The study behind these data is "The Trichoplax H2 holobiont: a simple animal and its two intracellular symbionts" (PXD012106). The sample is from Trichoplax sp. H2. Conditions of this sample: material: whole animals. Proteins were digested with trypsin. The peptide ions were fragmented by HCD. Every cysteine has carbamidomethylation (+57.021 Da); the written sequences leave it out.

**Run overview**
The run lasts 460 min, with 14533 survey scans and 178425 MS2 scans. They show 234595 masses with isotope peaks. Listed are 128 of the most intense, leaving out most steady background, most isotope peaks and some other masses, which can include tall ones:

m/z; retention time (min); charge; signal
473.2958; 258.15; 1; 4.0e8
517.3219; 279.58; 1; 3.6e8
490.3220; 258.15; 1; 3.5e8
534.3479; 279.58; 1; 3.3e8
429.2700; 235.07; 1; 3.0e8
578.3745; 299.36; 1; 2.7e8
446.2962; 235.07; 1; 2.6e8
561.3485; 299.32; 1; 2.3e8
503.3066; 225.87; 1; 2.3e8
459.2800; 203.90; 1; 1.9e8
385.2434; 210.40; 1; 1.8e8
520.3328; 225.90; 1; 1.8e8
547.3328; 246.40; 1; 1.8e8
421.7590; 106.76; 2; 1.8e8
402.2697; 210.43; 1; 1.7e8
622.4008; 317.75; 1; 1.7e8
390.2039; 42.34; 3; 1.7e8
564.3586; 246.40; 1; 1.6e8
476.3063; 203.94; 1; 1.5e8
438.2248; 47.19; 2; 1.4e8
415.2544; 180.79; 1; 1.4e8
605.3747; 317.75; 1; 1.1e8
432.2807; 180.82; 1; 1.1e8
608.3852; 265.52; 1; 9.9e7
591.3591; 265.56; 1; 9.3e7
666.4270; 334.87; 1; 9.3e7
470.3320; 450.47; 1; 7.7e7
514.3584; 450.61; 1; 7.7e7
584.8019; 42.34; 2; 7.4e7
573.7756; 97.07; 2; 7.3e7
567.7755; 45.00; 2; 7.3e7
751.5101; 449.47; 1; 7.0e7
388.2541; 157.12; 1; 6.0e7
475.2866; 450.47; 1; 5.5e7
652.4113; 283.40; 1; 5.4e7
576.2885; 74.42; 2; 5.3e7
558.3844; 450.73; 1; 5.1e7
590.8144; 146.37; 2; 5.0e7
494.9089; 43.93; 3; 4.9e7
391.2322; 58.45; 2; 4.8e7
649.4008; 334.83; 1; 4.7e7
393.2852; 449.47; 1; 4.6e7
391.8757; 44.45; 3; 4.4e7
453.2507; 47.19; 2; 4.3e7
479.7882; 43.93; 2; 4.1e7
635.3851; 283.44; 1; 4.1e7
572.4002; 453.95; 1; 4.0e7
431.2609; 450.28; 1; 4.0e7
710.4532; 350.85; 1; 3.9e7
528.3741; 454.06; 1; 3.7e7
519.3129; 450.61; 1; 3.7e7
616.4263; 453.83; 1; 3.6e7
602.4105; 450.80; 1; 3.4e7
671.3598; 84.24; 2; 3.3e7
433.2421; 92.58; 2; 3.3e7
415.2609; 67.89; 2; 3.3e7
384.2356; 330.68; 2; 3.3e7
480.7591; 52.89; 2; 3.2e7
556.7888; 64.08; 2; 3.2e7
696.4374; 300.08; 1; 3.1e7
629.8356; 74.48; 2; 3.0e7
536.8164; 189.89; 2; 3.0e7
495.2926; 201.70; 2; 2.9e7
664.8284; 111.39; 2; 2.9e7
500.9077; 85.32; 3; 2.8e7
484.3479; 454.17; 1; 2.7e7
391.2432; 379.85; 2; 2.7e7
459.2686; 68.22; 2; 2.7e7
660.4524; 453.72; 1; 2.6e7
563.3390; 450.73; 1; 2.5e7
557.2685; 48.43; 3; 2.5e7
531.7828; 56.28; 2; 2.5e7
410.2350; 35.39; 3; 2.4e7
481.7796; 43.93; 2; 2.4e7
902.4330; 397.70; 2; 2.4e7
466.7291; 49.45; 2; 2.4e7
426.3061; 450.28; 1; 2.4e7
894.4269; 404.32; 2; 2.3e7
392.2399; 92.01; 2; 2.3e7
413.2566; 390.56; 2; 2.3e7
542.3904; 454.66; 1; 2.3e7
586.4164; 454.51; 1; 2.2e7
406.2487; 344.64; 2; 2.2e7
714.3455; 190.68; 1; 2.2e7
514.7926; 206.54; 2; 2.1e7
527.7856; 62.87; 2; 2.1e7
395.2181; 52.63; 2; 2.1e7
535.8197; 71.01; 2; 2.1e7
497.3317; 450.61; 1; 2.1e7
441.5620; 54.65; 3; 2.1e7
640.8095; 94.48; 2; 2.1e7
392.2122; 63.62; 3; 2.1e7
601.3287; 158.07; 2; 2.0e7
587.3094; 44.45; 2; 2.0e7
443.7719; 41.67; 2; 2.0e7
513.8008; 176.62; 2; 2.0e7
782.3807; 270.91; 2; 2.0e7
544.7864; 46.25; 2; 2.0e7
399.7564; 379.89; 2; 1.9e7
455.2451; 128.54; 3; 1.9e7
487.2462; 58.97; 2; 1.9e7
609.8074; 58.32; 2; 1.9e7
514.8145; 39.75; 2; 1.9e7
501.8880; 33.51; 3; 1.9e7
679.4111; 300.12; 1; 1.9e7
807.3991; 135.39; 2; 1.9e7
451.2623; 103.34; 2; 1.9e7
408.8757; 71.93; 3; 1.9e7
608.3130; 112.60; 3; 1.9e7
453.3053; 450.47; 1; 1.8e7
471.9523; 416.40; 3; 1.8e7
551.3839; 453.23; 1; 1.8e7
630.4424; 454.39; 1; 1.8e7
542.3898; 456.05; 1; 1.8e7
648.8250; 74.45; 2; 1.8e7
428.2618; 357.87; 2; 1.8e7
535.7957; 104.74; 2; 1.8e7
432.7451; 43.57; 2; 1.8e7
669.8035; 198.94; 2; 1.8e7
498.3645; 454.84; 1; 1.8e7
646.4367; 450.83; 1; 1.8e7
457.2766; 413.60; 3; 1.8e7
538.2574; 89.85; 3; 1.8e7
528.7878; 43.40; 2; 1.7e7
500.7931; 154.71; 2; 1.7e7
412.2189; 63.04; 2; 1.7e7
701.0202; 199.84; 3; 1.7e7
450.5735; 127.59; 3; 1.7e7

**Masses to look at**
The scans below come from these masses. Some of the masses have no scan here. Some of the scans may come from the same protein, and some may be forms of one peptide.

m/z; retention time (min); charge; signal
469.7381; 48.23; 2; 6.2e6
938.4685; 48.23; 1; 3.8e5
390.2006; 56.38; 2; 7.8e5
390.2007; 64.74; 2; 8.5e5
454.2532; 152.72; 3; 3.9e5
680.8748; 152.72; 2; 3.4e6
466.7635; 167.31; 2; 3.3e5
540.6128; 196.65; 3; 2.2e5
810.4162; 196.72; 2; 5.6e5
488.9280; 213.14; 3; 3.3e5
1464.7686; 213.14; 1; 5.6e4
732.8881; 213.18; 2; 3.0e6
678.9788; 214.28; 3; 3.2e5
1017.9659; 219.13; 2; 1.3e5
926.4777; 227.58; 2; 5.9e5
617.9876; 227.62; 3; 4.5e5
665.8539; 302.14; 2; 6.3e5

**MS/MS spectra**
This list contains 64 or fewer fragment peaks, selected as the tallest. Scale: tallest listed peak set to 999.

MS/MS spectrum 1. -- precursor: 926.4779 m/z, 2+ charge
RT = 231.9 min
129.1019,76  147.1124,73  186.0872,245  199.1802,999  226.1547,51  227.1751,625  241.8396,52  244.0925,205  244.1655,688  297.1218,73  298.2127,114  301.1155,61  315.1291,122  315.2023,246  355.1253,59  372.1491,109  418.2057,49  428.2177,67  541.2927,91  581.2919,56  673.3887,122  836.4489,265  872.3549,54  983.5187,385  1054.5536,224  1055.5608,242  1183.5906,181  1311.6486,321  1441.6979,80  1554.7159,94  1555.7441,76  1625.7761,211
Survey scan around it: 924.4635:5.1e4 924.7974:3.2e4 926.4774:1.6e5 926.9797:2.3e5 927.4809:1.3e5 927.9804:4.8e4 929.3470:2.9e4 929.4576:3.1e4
Proposed peptide: IIANEGAEAFYTGSLAPK (confidence 99%)
Fragment ions: 147.1124 y1 | 244.1655 y2 | 315.2023 y3 | 673.3887 y7 | 836.4489 y8 | 983.5187 y9 | 1054.5536 y10 | 1183.5906 y11 | 1311.6486 y13 | 1625.7761 y16 | 227.1751 b2 | 298.2127 b3 | 541.2927 b5 | 129.1019 y1-H2O | 226.1547 y2-H2O | 581.2919 b6-NH3 | 199.1802 a2 | 186.0872 internal-AN | 244.0925 internal-NE | 301.1155 internal-NEG | 315.1291 internal-ANE | 372.1491 internal-ANEG | 1055.5608 y10 isotope

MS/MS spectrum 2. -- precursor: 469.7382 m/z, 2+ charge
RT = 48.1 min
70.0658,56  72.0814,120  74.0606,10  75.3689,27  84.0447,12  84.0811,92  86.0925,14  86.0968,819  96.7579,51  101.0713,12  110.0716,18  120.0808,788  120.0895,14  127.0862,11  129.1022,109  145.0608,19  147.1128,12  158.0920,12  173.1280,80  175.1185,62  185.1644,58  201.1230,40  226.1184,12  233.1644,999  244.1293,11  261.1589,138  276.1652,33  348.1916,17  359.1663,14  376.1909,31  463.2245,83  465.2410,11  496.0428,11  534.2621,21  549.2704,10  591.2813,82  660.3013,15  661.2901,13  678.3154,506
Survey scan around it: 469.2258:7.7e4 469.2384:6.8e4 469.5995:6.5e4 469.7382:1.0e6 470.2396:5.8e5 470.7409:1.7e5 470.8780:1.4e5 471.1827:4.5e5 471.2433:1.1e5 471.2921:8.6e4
Proposed peptide: FISGASGGSR (confidence 99%)
Fragment ions: 175.1185 y1 | 376.1909 y4 | 463.2245 y5 | 534.2621 y6 | 591.2813 y7 | 678.3154 y8 | 261.1589 b2 | 348.1916 b3 | 158.0920 y1-NH3 | 359.1663 y4-NH3 | 660.3013 y8-H2O | 661.2901 y8-NH3 | 233.1644 a2 | 145.0608 internal-SG | 173.1280 internal-IS-CO | 201.1230 internal-IS | 86.0968 immonium L/I | 120.0808 immonium F

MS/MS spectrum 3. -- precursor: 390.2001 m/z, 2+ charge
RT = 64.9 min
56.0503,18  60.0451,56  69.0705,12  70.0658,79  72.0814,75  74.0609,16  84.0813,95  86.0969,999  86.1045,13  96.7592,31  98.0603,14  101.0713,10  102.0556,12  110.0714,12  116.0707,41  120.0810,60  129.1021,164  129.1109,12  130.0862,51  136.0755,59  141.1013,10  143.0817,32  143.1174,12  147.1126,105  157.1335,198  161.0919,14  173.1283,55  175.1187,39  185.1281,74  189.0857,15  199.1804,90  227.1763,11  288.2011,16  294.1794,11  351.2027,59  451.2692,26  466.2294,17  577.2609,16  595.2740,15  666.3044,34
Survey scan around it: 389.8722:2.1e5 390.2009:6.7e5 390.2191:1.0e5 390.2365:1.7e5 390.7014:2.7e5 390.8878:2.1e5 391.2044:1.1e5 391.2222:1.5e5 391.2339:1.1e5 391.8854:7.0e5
Proposed peptide: LAEDGFK (confidence 99%)
Fragment ions: 147.1126 y1 | 294.1794 y2 | 351.2027 y3 | 466.2294 y4 | 595.2740 y5 | 666.3044 y6 | 185.1281 b2 | 129.1021 y1-H2O | 130.0862 y1-NH3 | 577.2609 y5-H2O | 157.1335 a2 | 84.0813 immonium K-NH3 | 86.0969 immonium L/I | 102.0556 immonium E | 120.0810 immonium F

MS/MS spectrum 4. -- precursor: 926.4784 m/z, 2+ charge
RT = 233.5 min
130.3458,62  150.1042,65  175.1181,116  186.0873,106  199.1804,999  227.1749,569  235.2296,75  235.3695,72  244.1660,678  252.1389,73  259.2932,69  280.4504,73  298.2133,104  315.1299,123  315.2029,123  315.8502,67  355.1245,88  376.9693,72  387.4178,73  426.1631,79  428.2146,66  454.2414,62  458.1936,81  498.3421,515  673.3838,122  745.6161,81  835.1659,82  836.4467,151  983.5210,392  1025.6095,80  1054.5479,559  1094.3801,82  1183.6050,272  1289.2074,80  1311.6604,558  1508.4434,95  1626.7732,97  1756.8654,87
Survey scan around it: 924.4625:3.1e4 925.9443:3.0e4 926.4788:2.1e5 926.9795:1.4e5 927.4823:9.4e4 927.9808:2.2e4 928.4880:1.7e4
The same precursor as scan 1, but 2 min later. Shared peaks include scan 1's y2, y3, y7, y8, y9, y10, y11 and y13.
Proposed peptide: IIANEGAEAFYTGSLAPK (confidence 99%)
Fragment ions: 244.1660 y2 | 315.2029 y3 | 673.3838 y7 | 836.4467 y8 | 983.5210 y9 | 1054.5479 y10 | 1183.6050 y11 | 1311.6604 y13 | 227.1749 b2 | 298.2133 b3 | 199.1804 a2 | 186.0873 internal-AN | 315.1299 internal-ANE | 428.2146 internal-IANE

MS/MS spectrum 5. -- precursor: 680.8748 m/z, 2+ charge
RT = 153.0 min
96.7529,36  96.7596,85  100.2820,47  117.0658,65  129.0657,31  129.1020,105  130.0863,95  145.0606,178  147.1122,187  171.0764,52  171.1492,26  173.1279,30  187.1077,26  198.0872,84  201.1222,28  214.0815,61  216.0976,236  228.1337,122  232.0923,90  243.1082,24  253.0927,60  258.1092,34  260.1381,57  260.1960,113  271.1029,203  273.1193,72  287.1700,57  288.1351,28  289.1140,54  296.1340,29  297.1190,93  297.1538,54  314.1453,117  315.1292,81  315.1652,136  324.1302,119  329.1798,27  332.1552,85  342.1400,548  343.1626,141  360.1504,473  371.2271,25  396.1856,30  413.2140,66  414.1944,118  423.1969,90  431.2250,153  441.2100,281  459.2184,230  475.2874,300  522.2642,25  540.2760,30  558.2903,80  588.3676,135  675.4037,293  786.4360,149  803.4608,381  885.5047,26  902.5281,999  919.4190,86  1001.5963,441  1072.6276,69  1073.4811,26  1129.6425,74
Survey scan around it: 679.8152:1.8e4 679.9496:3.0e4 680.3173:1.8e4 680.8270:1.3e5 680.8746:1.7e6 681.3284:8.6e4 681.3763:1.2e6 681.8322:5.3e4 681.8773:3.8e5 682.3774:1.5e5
Proposed peptide: SGSGAVVQSISQLK (confidence 99%)
Fragment ions: 147.1122 y1 | 260.1960 y2 | 475.2874 y4 | 588.3676 y5 | 675.4037 y6 | 803.4608 y7 | 902.5281 y8 | 1001.5963 y9 | 1072.6276 y10 | 1129.6425 y11 | 145.0606 b2 | 232.0923 b3 | 289.1140 b4 | 360.1504 b5 | 459.2184 b6 | 558.2903 b7 | 129.1020 y1-H2O | 130.0863 y1-NH3 | 371.2271 y3-NH3 | 786.4360 y7-NH3 | 885.5047 y8-NH3 | 214.0815 b3-H2O | 271.1029 b4-H2O | 342.1400 b5-H2O | 441.2100 b6-H2O | 540.2760 b7-H2O | 117.0658 a2 | 332.1552 a5 | 431.2250 a6 | 129.0657 internal-GA | 173.1279 internal-SI-CO | 198.0872 internal-QS-H2O | 201.1222 internal-SI | 216.0976 internal-QS | 228.1337 internal-VQ | 273.1193 internal-GSGA | 297.1538 internal-VQS-H2O | 315.1652 internal-VQS | 329.1798 internal-QSI

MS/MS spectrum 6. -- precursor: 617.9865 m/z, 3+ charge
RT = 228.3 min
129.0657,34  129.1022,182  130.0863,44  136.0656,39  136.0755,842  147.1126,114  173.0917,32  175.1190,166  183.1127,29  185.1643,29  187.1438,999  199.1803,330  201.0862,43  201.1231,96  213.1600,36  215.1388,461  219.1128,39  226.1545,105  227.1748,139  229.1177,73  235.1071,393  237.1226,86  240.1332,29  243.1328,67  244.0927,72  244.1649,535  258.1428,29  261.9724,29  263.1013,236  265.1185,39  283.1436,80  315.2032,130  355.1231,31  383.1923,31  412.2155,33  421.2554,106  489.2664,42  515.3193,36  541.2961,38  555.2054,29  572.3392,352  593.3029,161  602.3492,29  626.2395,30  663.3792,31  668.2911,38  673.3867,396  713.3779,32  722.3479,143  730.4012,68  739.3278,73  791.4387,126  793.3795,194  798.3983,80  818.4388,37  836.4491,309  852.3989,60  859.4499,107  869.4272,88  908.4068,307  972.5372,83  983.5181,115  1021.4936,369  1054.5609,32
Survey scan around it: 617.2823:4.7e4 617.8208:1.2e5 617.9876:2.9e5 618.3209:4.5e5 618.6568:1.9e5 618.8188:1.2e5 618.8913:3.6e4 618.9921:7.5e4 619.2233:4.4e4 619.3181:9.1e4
The same neutral mass as scan 1, at another charge, but 4 min earlier. Shared peaks include scan 1's b5, y1, y2, y3, y7, y8, y9 and y10.
Proposed peptide: IIANEGAEAFYTGSLAPK (confidence 99%)
Fragment ions: 147.1126 y1 | 244.1649 y2 | 315.2032 y3 | 515.3193 y5 | 572.3392 y6 | 673.3867 y7 | 836.4491 y8 | 983.5181 y9 | 1054.5609 y10 | 227.1748 b2 | 541.2961 b5 | 798.3983 b8 | 869.4272 b9 | 129.1022 y1-H2O | 130.0863 y1-NH3 | 226.1545 y2-H2O | 818.4388 y8-H2O | 199.1803 a2 | 129.0657 internal-GA | 173.0917 internal-AE-CO | 183.1127 internal-SL-H2O | 201.0862 internal-AE | 201.1231 internal-SL | 219.1128 internal-AF | 237.1226 internal-YT-CO | 240.1332 internal-GSL-H2O | 244.0927 internal-NE | 258.1428 internal-GSL | 265.1185 internal-YT | 136.0755 immonium Y

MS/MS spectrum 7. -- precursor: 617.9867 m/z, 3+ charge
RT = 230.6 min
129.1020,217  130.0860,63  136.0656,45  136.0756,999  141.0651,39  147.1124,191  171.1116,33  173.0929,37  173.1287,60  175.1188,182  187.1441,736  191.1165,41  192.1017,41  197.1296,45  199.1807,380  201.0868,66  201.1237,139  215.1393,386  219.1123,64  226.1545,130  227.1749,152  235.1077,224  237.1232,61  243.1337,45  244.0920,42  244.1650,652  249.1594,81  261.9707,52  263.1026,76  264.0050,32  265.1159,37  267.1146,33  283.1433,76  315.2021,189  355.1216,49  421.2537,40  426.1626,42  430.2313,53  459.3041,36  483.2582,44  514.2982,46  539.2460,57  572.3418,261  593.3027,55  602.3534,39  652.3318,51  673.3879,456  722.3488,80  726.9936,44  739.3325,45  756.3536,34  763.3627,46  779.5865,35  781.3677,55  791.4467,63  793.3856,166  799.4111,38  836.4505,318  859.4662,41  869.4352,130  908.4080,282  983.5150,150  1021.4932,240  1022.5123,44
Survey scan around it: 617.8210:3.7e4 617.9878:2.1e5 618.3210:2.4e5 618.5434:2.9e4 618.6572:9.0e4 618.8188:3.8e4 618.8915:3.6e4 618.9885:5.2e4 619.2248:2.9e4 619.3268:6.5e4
Same precursor as scan 6, but 2 min later. Recurring here: that scan's b9, y1, y2, y3, y6, y7, y8 and y9.
Proposed peptide: IIANEGAEAFYTGSLAPK (confidence 90%)
Fragment ions: 147.1124 y1 | 244.1650 y2 | 315.2021 y3 | 572.3418 y6 | 673.3879 y7 | 836.4505 y8 | 983.5150 y9 | 227.1749 b2 | 869.4352 b9 | 129.1020 y1-H2O | 130.0860 y1-NH3 | 226.1545 y2-H2O | 249.1594 y5-H2O^2 | 483.2582 y9-H2O^2 | 652.3318 b7-NH3 | 781.3677 b8-NH3 | 199.1807 a2 | 173.0929 internal-AE-CO | 173.1287 internal-SL-CO | 191.1165 internal-AF-CO | 201.0868 internal-AE | 201.1237 internal-SL | 219.1123 internal-AF | 237.1232 internal-YT-CO | 244.0920 internal-NE | 265.1159 internal-YT | 136.0756 immonium Y

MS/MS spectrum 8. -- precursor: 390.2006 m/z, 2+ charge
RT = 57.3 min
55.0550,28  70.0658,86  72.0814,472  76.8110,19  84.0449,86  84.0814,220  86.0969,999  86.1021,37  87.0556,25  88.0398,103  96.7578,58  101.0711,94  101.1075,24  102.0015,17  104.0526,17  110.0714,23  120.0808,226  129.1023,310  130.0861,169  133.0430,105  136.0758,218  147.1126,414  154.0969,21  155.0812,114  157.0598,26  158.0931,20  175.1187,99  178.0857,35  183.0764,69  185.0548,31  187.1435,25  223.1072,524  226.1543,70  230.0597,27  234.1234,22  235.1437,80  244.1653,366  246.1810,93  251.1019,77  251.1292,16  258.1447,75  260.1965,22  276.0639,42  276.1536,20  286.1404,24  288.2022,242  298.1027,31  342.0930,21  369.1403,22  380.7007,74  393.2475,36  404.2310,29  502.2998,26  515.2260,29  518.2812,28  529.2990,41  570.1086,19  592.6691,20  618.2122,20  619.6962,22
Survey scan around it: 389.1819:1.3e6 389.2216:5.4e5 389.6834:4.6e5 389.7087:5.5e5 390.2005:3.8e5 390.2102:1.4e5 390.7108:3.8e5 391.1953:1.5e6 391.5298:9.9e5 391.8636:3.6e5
Proposed peptide: SYLGDPK (confidence 65%)
Fragment ions: 147.1126 y1 | 244.1653 y2 | 529.2990 y5 | 251.1019 b2 | 129.1023 y1-H2O | 130.0861 y1-NH3 | 226.1543 y2-H2O | 223.1072 a2 | 286.1404 internal-LGD | 70.0658 immonium P | 84.0814 immonium K-NH3 | 86.0969 immonium L/I | 88.0398 immonium D | 101.1075 immonium K | 136.0758 immonium Y

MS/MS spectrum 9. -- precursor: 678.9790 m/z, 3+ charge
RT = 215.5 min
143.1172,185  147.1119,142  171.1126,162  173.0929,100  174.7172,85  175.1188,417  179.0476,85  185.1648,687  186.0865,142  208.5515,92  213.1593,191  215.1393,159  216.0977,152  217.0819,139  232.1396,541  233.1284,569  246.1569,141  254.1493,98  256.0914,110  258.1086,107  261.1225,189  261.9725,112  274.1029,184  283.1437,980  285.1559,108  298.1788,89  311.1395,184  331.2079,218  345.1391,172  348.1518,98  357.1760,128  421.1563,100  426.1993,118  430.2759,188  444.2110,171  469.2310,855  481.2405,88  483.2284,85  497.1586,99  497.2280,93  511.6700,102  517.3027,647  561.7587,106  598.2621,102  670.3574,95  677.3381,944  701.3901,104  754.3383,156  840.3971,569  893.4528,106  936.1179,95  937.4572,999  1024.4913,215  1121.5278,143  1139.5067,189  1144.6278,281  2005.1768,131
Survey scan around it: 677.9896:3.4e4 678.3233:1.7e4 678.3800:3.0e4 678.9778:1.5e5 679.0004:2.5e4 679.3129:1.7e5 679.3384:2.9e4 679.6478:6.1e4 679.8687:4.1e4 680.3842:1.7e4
Proposed peptide: YFSEGAVAADSPYCSVVGR (confidence 99%)
Fragment ions: 175.1188 y1 | 232.1396 y2 | 331.2079 y3 | 430.2759 y4 | 517.3027 y5 | 677.3381 y6 | 840.3971 y7 | 937.4572 y8 | 469.2310 y8^2 | 1024.4913 y9 | 1139.5067 y10 | 311.1395 b2 | 754.3383 b7 | 283.1437 a2 | 143.1172 internal-AV-CO | 171.1126 internal-AV | 217.0819 internal-SE | 233.1284 internal-PY-CO | 256.0914 internal-SEG-H2O | 258.1086 internal-EGA | 261.1225 internal-PY | 274.1029 internal-SEG | 345.1391 internal-SEGA | 348.1518 internal-SPY | 357.1760 internal-EGAV | 421.1563 internal-PYC

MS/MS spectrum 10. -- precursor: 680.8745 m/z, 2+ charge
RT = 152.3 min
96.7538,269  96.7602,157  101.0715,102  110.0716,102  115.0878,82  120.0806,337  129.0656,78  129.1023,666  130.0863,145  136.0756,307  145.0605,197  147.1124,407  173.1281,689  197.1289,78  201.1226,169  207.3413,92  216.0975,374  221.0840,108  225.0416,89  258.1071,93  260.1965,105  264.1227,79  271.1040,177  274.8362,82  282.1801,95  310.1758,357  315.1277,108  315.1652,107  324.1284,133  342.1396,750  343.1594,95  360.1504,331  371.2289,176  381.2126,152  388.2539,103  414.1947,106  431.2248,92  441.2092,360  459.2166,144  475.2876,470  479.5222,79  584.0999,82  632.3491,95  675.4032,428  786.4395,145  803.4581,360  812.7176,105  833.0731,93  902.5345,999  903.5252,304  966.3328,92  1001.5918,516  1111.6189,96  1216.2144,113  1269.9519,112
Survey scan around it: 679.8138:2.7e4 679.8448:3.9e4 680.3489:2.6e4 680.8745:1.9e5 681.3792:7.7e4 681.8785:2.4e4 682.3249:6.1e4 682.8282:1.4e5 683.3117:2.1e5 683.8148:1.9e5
The same precursor as scan 5. The peaks in common include that scan's b6, y1, y2, y4, y6, y7, y8 and y9.
Proposed peptide: SGSGAVVQSISQLK (confidence 99%)
Fragment ions: 147.1124 y1 | 260.1965 y2 | 388.2539 y3 | 475.2876 y4 | 675.4032 y6 | 803.4581 y7 | 902.5345 y8 | 1001.5918 y9 | 145.0605 b2 | 360.1504 b5 | 459.2166 b6 | 129.1023 y1-H2O | 130.0863 y1-NH3 | 371.2289 y3-NH3 | 786.4395 y7-NH3 | 271.1040 b4-H2O | 342.1396 b5-H2O | 441.2092 b6-H2O | 431.2248 a6 | 129.0656 internal-GA | 173.1281 internal-SI-CO | 201.1226 internal-SI | 216.0975 internal-QS | 315.1652 internal-VQS | 101.0715 immonium Q

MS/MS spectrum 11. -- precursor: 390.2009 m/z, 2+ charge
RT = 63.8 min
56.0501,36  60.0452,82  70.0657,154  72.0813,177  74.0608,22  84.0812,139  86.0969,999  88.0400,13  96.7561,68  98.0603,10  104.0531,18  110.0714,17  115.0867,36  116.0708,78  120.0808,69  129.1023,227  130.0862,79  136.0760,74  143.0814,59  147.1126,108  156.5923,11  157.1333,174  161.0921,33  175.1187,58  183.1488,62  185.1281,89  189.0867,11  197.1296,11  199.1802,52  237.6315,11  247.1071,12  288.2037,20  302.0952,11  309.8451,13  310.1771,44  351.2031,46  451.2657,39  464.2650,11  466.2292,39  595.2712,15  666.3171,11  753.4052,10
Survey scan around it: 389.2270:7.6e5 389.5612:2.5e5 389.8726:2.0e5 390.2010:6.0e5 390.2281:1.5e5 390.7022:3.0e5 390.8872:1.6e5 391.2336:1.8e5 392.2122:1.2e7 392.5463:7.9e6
Same precursor as scan 3. Recurring here: scan 3's b2, y1, y3, y4 and y5.
Proposed peptide: LAEDGFK (confidence 99%)
Fragment ions: 147.1126 y1 | 351.2031 y3 | 466.2292 y4 | 595.2712 y5 | 185.1281 b2 | 129.1023 y1-H2O | 130.0862 y1-NH3 | 157.1333 a2 | 302.0952 internal-EDG | 84.0812 immonium K-NH3 | 86.0969 immonium L/I | 88.0400 immonium D | 120.0808 immonium F

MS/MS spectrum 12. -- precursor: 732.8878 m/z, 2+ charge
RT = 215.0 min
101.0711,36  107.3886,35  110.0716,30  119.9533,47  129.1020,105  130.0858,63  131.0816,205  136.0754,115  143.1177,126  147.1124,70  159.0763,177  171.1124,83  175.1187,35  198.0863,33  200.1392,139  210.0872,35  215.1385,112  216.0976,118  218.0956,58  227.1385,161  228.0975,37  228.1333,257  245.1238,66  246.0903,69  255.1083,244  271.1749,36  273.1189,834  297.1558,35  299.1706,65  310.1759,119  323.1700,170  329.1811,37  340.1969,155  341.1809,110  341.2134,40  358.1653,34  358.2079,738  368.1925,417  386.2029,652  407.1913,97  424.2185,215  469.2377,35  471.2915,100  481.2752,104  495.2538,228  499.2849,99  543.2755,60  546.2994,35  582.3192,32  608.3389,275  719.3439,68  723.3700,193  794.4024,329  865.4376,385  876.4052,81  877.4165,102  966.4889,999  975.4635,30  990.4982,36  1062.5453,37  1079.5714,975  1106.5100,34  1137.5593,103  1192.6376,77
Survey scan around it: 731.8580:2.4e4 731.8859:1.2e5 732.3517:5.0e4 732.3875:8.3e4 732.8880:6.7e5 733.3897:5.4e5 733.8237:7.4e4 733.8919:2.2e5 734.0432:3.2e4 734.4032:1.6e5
Proposed peptide: SAGGIITAADLANYK (confidence 99%)
Fragment ions: 147.1124 y1 | 310.1759 y2 | 424.2185 y3 | 495.2538 y4 | 608.3389 y5 | 723.3700 y6 | 794.4024 y7 | 865.4376 y8 | 966.4889 y9 | 1079.5714 y10 | 159.0763 b2 | 216.0976 b3 | 273.1189 b4 | 386.2029 b5 | 499.2849 b6 | 129.1020 y1-H2O | 130.0858 y1-NH3 | 407.1913 y3-NH3 | 1062.5453 y10-NH3 | 198.0863 b3-H2O | 255.1083 b4-H2O | 368.1925 b5-H2O | 481.2752 b6-H2O | 582.3192 b7-H2O | 131.0816 a2 | 245.1238 a4 | 358.2079 a5 | 471.2915 a6 | 143.1177 internal-GI-CO | 171.1124 internal-GI | 215.1385 internal-IT | 228.1333 internal-GGI | 299.1706 internal-LAN | 136.0754 immonium Y

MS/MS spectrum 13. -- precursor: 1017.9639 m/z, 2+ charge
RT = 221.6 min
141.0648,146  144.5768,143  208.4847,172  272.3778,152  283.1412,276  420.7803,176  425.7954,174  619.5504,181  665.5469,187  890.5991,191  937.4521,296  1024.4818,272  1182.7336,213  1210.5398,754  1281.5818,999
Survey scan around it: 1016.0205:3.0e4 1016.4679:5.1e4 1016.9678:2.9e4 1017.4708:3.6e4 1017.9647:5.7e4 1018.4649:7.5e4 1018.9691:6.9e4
Proposed peptide: YFSEGAVAADSPYCSVVGR (confidence 60%)
Fragment ions: 937.4521 y8 | 1024.4818 y9 | 1210.5398 y11 | 1281.5818 y12 | 283.1412 a2

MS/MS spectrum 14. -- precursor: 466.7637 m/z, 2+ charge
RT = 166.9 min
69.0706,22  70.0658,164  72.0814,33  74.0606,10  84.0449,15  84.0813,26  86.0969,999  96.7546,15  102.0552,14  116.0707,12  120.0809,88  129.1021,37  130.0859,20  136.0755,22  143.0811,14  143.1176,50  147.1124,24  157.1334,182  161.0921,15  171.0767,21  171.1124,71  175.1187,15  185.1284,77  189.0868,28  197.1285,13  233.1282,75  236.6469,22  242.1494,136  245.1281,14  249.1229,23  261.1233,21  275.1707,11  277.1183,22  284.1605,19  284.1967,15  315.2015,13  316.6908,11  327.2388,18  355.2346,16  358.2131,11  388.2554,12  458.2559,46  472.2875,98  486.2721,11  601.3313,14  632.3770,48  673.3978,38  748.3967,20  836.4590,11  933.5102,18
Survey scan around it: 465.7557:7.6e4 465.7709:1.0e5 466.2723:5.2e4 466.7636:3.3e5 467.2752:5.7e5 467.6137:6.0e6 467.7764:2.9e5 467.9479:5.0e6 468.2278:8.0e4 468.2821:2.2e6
Proposed peptide: ALFEPSIR (confidence 90%)
Fragment ions: 175.1187 y1 | 472.2875 y4 | 236.6469 y4^2 | 601.3313 y5 | 748.3967 y6 | 185.1284 b2 | 157.1334 a2 | 249.1229 internal-FE-CO | 277.1183 internal-FE | 70.0658 immonium P | 84.0449 immonium E-H2O | 86.0969 immonium L/I | 102.0552 immonium E | 120.0809 immonium F
Likely co-fragmented peptide: LGIAIPYTTRPAK [z=3] - 147.1124 y1 | 171.1124 b2 | 284.1967 b3 | 315.2015 y3 | 355.2346 b4 | 673.3978 y6 | 836.4590 y7 | 933.5102 y8

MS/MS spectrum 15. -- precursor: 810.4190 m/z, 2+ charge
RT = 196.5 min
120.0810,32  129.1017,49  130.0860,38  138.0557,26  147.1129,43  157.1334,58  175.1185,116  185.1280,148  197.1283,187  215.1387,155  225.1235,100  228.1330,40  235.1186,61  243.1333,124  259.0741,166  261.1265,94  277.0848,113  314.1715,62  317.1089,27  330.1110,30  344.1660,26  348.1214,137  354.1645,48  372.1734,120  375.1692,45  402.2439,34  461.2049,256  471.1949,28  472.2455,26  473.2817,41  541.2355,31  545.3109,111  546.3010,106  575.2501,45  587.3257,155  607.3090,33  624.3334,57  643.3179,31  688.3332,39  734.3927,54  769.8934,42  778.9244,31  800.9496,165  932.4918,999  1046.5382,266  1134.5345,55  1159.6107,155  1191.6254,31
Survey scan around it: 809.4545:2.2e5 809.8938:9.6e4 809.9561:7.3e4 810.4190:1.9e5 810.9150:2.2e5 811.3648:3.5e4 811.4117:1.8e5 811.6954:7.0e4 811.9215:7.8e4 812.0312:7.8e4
Proposed peptide: IAEM[Oxidation]LNPTFNANLR (confidence 90%)
Fragment ions: 175.1185 y1 | 402.2439 y3 | 473.2817 y4 | 587.3257 y5 | 734.3927 y6 | 932.4918 y8 | 1046.5382 y9 | 1159.6107 y10 | 185.1280 b2 | 314.1715 b3 | 461.2049 b4 | 688.3332 b6 | 624.3334 b6-CH4SO | 157.1334 a2 | 228.1330 internal-LN | 259.0741 internal-EM[Oxidation]-H2O | 261.1265 internal-M[Oxidation]L | 277.0848 internal-EM[Oxidation] | 330.1110 internal-AEM[Oxidation]-H2O | 348.1214 internal-AEM[Oxidation] | 375.1692 internal-M[Oxidation]LN | 120.0810 immonium F

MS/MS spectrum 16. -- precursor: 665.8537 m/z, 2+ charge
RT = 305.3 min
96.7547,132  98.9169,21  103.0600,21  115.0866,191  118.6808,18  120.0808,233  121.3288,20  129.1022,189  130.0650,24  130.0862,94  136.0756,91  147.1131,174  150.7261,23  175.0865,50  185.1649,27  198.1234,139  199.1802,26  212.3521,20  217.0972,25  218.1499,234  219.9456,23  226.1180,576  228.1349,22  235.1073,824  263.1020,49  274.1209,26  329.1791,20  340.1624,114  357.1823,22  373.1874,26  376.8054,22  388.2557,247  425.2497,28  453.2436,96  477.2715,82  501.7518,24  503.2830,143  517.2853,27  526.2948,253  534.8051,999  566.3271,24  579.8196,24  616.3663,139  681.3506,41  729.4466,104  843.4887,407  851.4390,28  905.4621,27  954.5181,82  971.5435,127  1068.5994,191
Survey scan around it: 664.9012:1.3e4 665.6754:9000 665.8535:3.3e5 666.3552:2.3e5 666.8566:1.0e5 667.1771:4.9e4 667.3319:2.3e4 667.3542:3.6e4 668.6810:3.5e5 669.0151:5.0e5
Proposed peptide: DFPQNLIDGLAK (confidence 99%)
Fragment ions: 147.1131 y1 | 218.1499 y2 | 388.2557 y4 | 503.2830 y5 | 616.3663 y6 | 729.4466 y7 | 843.4887 y8 | 971.5435 y9 | 1068.5994 y10 | 534.8051 y10^2 | 263.1020 b2 | 129.1022 y1-H2O | 130.0862 y1-NH3 | 954.5181 y9-NH3 | 477.2715 y9-H2O^2 | 526.2948 y10-NH3^2 | 235.1073 a2 | 198.1234 internal-PQ-CO | 226.1180 internal-PQ | 228.1349 internal-NL | 340.1624 internal-PQN | 373.1874 internal-FPQ | 453.2436 internal-PQNL | 566.3271 internal-PQNLI | 681.3506 internal-PQNLID | 120.0808 immonium F

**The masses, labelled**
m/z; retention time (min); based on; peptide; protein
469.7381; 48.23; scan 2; FISGASGGSR; Gamma-glutamyltransferase (B3S594)
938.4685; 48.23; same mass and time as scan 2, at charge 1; FISGASGGSR; Gamma-glutamyltransferase (B3S594)
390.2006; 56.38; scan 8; SYLGDPK (uncertain); Gamma-glutamyltransferase (B3S594), if the peptide is right
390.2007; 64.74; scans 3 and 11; LAEDGFK; Gamma-glutamyltransferase (B3S594)
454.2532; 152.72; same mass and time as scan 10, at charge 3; SGSGAVVQSISQLK; Gamma-glutamyltransferase (B3S594)
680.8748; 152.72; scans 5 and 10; SGSGAVVQSISQLK; Gamma-glutamyltransferase (B3S594)
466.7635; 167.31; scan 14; ALFEPSIR; Gamma-glutamyltransferase (B3S594)
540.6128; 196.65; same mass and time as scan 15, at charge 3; IAEM[Oxidation]LNPTFNANLR; Gamma-glutamyltransferase (B3S594)
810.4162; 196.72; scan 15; IAEM[Oxidation]LNPTFNANLR; Gamma-glutamyltransferase (B3S594)
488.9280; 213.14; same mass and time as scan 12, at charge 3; SAGGIITAADLANYK; Gamma-glutamyltransferase (B3S594)
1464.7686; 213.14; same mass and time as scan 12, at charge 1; SAGGIITAADLANYK; Gamma-glutamyltransferase (B3S594)
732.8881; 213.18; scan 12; SAGGIITAADLANYK; Gamma-glutamyltransferase (B3S594)
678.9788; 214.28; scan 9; YFSEGAVAADSPYCSVVGR; Gamma-glutamyltransferase (B3S594)
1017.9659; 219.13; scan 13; YFSEGAVAADSPYCSVVGR (uncertain); Gamma-glutamyltransferase (B3S594), if the peptide is right
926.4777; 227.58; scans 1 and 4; IIANEGAEAFYTGSLAPK; Gamma-glutamyltransferase (B3S594)
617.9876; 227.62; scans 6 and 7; IIANEGAEAFYTGSLAPK; Gamma-glutamyltransferase (B3S594)
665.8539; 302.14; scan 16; DFPQNLIDGLAK; Gamma-glutamyltransferase (B3S594)

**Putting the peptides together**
- Scans 1, 2, 3, 4, 5, 6, 7, 9, 10, 11, 12, 14, 15 and 16: 9 peptides of Gamma-glutamyltransferase (TRIADDRAFT_59244, B3S594, Trichoplax adhaerens). These scans cover residues 41-59, 160-174, 228-245, 252-266, 350-363, 476-485, 527-538 and 546-559 of its 583 residues. Scans 8 and 13 may belong here too.